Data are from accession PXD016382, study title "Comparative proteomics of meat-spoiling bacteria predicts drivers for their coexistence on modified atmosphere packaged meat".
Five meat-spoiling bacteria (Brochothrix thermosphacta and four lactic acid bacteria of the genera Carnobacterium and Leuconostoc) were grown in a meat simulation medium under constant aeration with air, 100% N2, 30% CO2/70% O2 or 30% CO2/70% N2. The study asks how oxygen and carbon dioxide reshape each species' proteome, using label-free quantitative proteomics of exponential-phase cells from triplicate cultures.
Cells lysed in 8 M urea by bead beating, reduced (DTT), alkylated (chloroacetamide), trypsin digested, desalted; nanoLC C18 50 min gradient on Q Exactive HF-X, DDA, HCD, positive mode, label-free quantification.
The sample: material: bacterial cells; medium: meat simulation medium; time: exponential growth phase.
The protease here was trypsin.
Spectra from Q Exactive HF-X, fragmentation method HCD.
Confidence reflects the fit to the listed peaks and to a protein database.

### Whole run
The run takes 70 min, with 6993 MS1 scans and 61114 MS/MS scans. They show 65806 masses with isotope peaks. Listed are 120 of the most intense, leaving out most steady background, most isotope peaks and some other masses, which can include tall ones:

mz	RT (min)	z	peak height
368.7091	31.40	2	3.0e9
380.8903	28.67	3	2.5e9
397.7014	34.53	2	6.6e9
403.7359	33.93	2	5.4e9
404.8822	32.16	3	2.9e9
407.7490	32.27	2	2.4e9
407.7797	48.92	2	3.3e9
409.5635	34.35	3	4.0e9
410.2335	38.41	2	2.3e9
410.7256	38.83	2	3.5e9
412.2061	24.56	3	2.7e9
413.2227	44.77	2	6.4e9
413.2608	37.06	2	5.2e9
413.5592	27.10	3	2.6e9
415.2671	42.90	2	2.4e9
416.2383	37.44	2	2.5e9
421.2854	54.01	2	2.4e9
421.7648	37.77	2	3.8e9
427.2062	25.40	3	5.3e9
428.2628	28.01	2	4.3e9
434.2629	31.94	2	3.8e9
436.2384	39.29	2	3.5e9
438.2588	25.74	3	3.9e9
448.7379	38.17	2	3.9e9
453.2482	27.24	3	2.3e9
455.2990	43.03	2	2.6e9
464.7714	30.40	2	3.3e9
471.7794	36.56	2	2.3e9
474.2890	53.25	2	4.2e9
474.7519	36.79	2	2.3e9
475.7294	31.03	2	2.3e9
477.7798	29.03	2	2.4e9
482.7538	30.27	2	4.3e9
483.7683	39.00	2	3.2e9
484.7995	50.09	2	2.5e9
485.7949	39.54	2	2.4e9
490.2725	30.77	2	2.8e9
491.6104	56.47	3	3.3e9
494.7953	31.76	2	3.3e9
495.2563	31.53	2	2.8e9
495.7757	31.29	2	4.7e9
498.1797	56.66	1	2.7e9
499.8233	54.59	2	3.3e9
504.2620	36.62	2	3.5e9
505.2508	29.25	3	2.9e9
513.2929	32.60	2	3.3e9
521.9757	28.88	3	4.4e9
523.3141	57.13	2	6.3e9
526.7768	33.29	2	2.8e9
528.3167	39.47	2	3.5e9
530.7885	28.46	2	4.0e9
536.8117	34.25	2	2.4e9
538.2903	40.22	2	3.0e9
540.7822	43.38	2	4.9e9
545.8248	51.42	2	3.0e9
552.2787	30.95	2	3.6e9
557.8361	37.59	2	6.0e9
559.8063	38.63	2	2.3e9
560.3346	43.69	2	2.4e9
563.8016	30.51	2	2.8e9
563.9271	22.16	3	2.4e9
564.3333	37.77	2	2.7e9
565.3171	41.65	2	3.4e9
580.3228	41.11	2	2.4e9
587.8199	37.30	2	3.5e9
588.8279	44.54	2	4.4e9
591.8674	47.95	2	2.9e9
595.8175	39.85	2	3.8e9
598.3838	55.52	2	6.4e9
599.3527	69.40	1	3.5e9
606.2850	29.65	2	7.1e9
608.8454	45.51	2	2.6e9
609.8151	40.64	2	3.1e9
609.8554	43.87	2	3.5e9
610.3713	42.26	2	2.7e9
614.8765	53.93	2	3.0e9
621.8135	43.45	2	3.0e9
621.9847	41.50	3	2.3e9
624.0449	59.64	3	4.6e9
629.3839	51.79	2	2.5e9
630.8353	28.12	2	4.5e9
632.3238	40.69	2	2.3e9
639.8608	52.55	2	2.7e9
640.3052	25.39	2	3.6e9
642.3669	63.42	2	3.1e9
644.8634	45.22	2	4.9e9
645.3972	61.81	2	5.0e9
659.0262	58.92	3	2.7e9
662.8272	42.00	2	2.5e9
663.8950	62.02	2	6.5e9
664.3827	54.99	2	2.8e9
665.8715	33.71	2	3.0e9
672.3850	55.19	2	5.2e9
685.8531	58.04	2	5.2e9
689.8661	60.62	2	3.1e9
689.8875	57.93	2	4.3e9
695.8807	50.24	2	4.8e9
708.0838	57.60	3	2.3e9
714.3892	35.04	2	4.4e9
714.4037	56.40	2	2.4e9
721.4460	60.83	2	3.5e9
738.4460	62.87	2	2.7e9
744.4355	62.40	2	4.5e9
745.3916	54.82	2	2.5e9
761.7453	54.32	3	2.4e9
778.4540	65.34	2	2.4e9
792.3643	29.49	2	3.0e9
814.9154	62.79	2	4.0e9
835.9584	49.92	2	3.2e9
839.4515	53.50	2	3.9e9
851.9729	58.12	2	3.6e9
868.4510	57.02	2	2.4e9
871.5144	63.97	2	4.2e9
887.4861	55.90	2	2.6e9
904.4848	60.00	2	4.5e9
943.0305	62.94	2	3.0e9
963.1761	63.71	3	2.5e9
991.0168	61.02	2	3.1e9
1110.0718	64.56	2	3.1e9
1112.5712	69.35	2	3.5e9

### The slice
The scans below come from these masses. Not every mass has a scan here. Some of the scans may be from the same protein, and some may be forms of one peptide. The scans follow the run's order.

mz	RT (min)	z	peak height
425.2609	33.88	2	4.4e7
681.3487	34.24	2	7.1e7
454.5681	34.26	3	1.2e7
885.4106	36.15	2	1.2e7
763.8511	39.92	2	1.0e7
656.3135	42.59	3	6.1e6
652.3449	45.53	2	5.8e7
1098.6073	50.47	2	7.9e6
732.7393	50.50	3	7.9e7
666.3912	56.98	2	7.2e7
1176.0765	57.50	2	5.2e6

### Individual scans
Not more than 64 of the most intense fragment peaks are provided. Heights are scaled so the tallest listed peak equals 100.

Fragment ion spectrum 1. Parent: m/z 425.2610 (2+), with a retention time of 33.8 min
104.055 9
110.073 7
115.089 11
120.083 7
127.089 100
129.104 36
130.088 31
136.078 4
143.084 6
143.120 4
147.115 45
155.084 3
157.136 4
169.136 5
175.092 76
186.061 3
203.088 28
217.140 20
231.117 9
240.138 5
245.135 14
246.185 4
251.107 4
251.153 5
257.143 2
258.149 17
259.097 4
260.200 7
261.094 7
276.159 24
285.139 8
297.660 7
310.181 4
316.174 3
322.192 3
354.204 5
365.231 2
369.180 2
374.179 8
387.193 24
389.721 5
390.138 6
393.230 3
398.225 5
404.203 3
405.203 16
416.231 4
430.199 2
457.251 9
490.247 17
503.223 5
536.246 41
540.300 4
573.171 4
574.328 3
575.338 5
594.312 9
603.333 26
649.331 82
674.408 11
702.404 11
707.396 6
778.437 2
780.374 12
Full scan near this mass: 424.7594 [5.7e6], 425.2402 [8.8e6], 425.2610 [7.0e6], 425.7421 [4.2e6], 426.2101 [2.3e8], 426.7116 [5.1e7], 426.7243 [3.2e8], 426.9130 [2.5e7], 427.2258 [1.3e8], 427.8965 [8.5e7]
Best candidate: GRFELVK picked at isotope +1 (likely, 70%); else RFGELVK picked at isotope +1 (long shot, 10%)
The evidence is split between these peptides.
Source protein: UDP-N-acetylmuramoyl-L-alanyl-D-glutamate--2,6-diaminopimelate ligase (murE, A0A7Z8CWH6), if the peptide is right
Fragment ions, taking the likeliest candidate: y1 at 147.115; y2 at 246.185; b4 at 490.247; b5 at 603.333; b6 at 702.404; y1-H2O at 129.104; y1-NH3 at 130.088; a5 at 575.338; a6 at 674.408; F immonium at 120.083

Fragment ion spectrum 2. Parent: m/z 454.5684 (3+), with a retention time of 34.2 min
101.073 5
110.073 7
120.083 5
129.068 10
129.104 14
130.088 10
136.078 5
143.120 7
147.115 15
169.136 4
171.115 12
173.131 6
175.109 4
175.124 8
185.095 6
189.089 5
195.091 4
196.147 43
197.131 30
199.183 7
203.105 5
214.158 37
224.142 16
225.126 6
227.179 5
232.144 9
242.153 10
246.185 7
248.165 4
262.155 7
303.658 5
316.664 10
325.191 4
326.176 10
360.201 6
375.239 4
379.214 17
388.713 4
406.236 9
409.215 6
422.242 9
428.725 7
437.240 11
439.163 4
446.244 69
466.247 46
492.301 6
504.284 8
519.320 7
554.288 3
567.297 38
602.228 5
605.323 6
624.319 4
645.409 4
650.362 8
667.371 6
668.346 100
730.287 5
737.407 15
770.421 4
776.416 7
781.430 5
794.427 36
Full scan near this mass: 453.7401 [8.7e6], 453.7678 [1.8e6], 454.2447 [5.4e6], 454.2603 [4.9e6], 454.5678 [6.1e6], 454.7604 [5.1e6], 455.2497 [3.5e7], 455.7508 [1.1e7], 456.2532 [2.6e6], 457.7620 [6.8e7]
Best candidate: GHEDYQIIGTTK (very likely, 90%)
Source protein: UDP-N-acetylmuramoyl-L-alanyl-D-glutamate--2,6-diaminopimelate ligase (murE, A0A7Z8CWH6)
Fragment ions: y1 at 147.115; y2 at 248.165; y3++ at 175.109; y4 at 406.236; y5 at 519.320; b2 at 195.091; b4 at 439.163; b5 at 602.228; b6 at 730.287; y1-H2O at 129.104; y1-NH3 at 130.088; Q immonium at 101.073; H immonium at 110.073; Y immonium at 136.078

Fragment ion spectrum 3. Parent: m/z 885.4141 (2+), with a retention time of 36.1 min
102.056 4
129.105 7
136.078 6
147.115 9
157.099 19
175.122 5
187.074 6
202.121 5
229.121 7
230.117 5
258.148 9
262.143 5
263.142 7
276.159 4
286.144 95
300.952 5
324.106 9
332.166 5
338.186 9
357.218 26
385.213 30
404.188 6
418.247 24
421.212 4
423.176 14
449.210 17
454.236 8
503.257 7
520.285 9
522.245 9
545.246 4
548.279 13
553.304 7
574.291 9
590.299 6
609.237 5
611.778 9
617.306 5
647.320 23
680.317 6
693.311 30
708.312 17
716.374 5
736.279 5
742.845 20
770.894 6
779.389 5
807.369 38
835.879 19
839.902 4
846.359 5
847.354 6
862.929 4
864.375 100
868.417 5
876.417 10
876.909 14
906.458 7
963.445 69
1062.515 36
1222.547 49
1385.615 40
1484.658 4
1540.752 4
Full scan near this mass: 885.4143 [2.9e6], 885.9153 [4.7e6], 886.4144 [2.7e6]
Best candidate: VGEVYC[Carbamidomethyl]VVGC[Carbamidomethyl]GGDRDK (near certain, 99%)
Source protein: UDP-N-acetylmuramoyl-L-alanyl-D-glutamate--2,6-diaminopimelate ligase (murE, A0A7Z8CWH6)
Fragment ions: y1 at 147.115; y2 at 262.143; y3 at 418.247; y5 at 590.299; y6 at 647.320; y8 at 864.375; y9 at 963.445; y10 at 1062.515; y11 at 1222.547; y11++ at 611.778; y12 at 1385.615; y12++ at 693.311; y13++ at 742.845; y15++ at 835.879; b2 at 157.099; b3 at 286.144; b4 at 385.213; b5 at 548.279; b6 at 708.312; b8 at 906.458; y8-H2O at 846.359; y8-NH3 at 847.354; a2 at 129.105; a3 at 258.148; a4 at 357.218; a5 at 520.285; a6 at 680.317; internal-GE at 187.074; internal-EV at 229.121; internal-VY at 263.142; internal-YC[Carbamidomethyl] at 324.106; internal-VYC[Carbamidomethyl] at 423.176; internal-GEVY at 449.210; internal-VYC[Carbamidomethyl]V at 522.245; E immonium at 102.056; Y immonium at 136.078

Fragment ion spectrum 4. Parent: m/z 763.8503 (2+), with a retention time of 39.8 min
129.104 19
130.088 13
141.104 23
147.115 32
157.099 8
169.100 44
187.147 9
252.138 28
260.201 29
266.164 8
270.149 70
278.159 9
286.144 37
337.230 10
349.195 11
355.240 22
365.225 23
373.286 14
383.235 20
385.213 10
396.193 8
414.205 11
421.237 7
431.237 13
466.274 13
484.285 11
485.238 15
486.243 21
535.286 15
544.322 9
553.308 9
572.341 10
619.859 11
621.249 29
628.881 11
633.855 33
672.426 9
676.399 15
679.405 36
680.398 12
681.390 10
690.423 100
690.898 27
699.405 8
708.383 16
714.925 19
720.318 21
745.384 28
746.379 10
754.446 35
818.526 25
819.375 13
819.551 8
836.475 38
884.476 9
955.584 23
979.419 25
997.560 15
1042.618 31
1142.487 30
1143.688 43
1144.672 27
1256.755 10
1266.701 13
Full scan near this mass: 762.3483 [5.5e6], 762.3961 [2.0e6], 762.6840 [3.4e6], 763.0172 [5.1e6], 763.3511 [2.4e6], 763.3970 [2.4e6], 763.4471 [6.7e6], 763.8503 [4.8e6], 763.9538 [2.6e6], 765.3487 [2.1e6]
Against scan 3, the neutral mass is about 243.13 Da lighter. Recurring here: that scan's b2, b3 and b4. Shifted by that mass: that scan's y8 to 621.249 (y6 here), y9 to 720.318 (y7 here), y11 to 979.419 (y9 here), y12 to 1142.487 (y10 here).
Best candidate: VGEVYC[Carbamidomethyl]VVGC[Carbamidomethyl]GGDR (very likely, 90%)
Source protein: UDP-N-acetylmuramoyl-L-alanyl-D-glutamate--2,6-diaminopimelate ligase (murE, A0A7Z8CWH6)
Fragment ions: y6 at 621.249; y7 at 720.318; y9 at 979.419; y10 at 1142.487; b2 at 157.099; b3 at 286.144; b4 at 385.213; a2 at 129.104

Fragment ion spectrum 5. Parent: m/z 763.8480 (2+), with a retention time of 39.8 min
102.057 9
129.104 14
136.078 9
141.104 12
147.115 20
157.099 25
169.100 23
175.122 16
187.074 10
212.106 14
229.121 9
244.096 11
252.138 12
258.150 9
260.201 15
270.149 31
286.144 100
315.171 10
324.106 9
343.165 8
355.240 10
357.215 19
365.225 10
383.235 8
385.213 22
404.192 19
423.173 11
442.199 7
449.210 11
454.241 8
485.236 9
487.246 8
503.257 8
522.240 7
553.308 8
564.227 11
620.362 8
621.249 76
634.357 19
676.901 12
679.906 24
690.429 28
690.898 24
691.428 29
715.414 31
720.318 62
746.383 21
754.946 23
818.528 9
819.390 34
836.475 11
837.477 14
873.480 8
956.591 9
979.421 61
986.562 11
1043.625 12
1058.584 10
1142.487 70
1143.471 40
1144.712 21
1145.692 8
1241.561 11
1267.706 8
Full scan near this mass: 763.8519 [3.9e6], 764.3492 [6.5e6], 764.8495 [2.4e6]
Same precursor as scan 4 and at about the same time. Recurring here: that scan's b2, b3, b4, y6, y7, y9 and y10.
Best candidate: VGEVYC[Carbamidomethyl]VVGC[Carbamidomethyl]GGDR (near certain, 99%)
Source protein: UDP-N-acetylmuramoyl-L-alanyl-D-glutamate--2,6-diaminopimelate ligase (murE, A0A7Z8CWH6)
Fragment ions: y1 at 175.122; y4 at 404.192; y5 at 564.227; y6 at 621.249; y7 at 720.318; y8 at 819.390; y9 at 979.421; y10 at 1142.487; y11 at 1241.561; b2 at 157.099; b3 at 286.144; b4 at 385.213; a2 at 129.104; a3 at 258.150; a4 at 357.215; internal-GE at 187.074; internal-EV at 229.121; internal-YC[Carbamidomethyl] at 324.106; internal-VYC[Carbamidomethyl] at 423.173; internal-GEVY at 449.210; E immonium at 102.057; Y immonium at 136.078

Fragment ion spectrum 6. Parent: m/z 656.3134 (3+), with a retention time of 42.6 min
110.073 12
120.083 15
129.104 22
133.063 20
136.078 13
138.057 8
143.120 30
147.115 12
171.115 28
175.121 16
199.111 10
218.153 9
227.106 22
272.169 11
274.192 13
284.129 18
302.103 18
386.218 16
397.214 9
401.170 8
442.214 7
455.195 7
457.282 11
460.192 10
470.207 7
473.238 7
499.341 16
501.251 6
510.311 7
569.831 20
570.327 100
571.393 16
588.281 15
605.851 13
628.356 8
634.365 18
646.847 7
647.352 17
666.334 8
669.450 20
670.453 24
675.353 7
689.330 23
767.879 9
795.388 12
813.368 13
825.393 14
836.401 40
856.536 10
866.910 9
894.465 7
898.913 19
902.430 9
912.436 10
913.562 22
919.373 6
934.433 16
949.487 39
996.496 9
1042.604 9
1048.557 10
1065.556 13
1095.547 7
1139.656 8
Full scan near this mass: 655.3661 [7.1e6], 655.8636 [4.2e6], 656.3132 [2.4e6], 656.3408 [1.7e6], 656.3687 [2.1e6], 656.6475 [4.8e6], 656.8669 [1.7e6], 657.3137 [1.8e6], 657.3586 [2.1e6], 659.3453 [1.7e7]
Best candidate: VAM[Oxidation]DYADHVIFTSDNPR (near certain, 99%)
Source protein: UDP-N-acetylmuramoyl-L-alanyl-D-glutamate--2,6-diaminopimelate ligase (murE, A0A7Z8CWH6)
Fragment ions: y1 at 175.121; y3 at 386.218; y4 at 501.251; y5 at 588.281; y6 at 689.330; y7 at 836.401; y8 at 949.487; y9 at 1048.557; y13++ at 767.879; y14++ at 825.393; y15++ at 898.913; y16++ at 934.433; b2 at 171.115; b8 at 919.373; b8++ at 460.192; y15-CH4SO++ at 866.910; y16-CH4SO++ at 902.430; a2 at 143.120; H immonium at 110.073; F immonium at 120.083; Y immonium at 136.078

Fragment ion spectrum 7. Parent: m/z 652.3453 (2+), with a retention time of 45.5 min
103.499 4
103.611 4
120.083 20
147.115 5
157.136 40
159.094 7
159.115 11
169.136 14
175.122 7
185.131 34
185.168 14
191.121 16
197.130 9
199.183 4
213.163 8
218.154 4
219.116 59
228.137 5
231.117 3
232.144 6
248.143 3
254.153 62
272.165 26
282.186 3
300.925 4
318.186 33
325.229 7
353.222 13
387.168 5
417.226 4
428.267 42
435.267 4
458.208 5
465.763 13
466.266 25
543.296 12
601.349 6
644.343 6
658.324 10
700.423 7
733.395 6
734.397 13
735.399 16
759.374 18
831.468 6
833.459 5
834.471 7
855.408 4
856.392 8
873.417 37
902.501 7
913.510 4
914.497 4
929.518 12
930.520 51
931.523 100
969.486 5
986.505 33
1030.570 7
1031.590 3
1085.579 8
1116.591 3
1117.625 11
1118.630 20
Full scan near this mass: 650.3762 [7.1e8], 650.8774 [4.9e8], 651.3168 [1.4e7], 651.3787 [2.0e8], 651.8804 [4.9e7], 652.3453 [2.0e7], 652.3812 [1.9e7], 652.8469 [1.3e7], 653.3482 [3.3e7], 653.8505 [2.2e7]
Best candidate: FAVLNTDDPVGR (near certain, 99%)
Source protein: UDP-N-acetylmuramoyl-L-alanyl-D-glutamate--2,6-diaminopimelate ligase (murE, A0A7Z8CWH6)
Fragment ions: y1 at 175.122; y2 at 232.144; y4 at 428.267; y5 at 543.296; y6 at 658.324; y7 at 759.374; y8 at 873.417; y9 at 986.505; y10 at 1085.579; b2 at 219.116; b3 at 318.186; y8-H2O at 855.408; y8-NH3 at 856.392; y9-NH3 at 969.486; a2 at 191.121; internal-PVG at 254.153; F immonium at 120.083

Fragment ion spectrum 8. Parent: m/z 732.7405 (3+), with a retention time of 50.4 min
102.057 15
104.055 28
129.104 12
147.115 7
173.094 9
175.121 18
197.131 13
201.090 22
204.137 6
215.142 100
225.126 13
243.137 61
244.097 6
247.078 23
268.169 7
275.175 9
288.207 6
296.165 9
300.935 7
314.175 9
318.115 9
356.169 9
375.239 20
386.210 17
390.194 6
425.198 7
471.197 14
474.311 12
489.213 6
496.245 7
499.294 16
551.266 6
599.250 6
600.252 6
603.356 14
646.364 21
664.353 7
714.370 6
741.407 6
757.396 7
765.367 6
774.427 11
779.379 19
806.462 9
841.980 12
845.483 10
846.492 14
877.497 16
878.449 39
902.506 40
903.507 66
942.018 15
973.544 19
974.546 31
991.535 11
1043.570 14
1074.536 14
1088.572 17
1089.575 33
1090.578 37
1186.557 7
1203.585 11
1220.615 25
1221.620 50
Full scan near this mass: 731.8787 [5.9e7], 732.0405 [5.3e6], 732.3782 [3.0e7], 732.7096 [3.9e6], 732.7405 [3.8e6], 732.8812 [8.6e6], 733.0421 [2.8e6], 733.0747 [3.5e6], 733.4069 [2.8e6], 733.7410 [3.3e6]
Best candidate: EAIEAAIQQAKPNDVVMIAGK (very likely, 90%)
Source protein: UDP-N-acetylmuramoyl-L-alanyl-D-glutamate--2,6-diaminopimelate ligase (murE, A0A7Z8CWH6)
Fragment ions: y1 at 147.115; y2 at 204.137; y3 at 275.175; y10 at 1043.570; y15++ at 806.462; y16++ at 841.980; y17++ at 877.497; y18++ at 942.018; b2 at 201.090; b3 at 314.175; y1-H2O at 129.104; y14-NH3++ at 741.407; b3-H2O at 296.165; b5-H2O at 496.245; a1 at 102.057; a2 at 173.094; M immonium at 104.055
Apparently also in the isolation window: EIMDAGIEEVSIR (2+, m/z 731.38): y1 at 175.121; b2 at 243.137; y2 at 288.207; y3 at 375.239; y4 at 474.311; y5 at 603.356; y7 at 845.483; y8 at 902.506; y9 at 973.544; y10 at 1088.572

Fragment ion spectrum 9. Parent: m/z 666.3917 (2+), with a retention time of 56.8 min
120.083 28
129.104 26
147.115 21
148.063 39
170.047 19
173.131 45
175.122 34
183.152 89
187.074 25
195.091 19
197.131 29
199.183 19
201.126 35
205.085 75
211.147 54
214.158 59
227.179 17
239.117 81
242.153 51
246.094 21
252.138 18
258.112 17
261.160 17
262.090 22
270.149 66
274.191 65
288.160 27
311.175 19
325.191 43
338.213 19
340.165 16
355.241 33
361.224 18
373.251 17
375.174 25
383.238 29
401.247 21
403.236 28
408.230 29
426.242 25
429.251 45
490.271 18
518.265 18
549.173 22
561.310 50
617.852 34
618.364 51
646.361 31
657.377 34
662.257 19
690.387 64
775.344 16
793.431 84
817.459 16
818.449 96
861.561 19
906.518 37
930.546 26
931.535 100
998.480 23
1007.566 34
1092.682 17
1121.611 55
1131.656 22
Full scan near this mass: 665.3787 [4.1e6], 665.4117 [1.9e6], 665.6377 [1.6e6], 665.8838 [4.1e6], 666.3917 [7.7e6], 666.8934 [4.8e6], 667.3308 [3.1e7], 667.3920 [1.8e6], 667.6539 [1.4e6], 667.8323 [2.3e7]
Best candidate: LSSIIQSLESVR (near certain, 99%)
Source protein: UDP-N-acetylmuramoyl-L-alanyl-D-glutamate--2,6-diaminopimelate ligase (murE, A0A7Z8CWH6)
Fragment ions: y1 at 175.122; y2 at 274.191; y3 at 361.224; y4 at 490.271; y6 at 690.387; y7 at 818.449; y8 at 931.535; y10 at 1131.656; b2 at 201.126; b3 at 288.160; b4 at 401.247; b3-H2O at 270.149; b4-H2O at 383.238; a2 at 173.131; a4 at 373.251; internal-IIQ at 355.241

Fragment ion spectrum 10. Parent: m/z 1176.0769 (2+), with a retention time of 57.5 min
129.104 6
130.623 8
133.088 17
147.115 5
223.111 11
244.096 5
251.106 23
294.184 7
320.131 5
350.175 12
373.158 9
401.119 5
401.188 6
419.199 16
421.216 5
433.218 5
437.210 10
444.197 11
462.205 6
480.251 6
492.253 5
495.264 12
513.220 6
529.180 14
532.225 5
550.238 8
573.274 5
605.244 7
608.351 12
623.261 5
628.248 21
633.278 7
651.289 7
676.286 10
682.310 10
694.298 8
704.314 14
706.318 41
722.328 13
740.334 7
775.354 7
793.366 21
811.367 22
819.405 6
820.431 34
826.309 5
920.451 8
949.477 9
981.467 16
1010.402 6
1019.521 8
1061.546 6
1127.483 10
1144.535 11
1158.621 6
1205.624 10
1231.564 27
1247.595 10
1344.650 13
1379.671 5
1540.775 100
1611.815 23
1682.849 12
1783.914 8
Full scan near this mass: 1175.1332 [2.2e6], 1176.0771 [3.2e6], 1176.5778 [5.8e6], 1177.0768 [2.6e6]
Best candidate: SYVSMTAAPVISYGIESDADFK (near certain, 99%)
Source protein: UDP-N-acetylmuramoyl-L-alanyl-D-glutamate--2,6-diaminopimelate ligase (murE, A0A7Z8CWH6)
Fragment ions: y1 at 147.115; y2 at 294.184; y4 at 480.251; y6 at 682.310; y9 at 981.467; y10 at 1144.535; y11 at 1231.564; y12 at 1344.650; y15 at 1611.815; y16 at 1682.849; y17 at 1783.914; b2 at 251.106; b3 at 350.175; b4 at 437.210; b7 at 740.334; b8 at 811.367; b15 at 1540.775; y1-H2O at 129.104; b4-H2O at 419.199; b5-H2O at 550.238; b6-H2O at 651.289; b7-H2O at 722.328; b8-H2O at 793.366; a2 at 223.111; internal-SMT at 320.131; internal-ISYG at 421.216

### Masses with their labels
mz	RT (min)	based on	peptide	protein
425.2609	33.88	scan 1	GRFELVK picked at isotope +1 (uncertain)	murE, if the peptide is right
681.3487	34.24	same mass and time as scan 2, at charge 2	GHEDYQIIGTTK	murE
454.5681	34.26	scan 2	GHEDYQIIGTTK	murE
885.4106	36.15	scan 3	VGEVYC[Carbamidomethyl]VVGC[Carbamidomethyl]GGDRDK	murE
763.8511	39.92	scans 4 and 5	VGEVYC[Carbamidomethyl]VVGC[Carbamidomethyl]GGDR	murE
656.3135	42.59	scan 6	VAM[Oxidation]DYADHVIFTSDNPR	murE
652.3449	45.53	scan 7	FAVLNTDDPVGR	murE
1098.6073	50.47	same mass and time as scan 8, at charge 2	EAIEAAIQQAKPNDVVMIAGK	murE
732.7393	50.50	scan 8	EAIEAAIQQAKPNDVVMIAGK	murE
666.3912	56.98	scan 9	LSSIIQSLESVR	murE
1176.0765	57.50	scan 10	SYVSMTAAPVISYGIESDADFK	murE

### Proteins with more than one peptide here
- Scans 2, 3, 4, 5, 6, 7, 8, 9 and 10: 8 peptides of UDP-N-acetylmuramoyl-L-alanyl-D-glutamate--2,6-diaminopimelate ligase (murE, A0A7Z8CWH6). These scans cover residues 237-270, 321-332, 372-387, 396-412 and 440-472 of its 491 residues. Scan 1 may belong here too.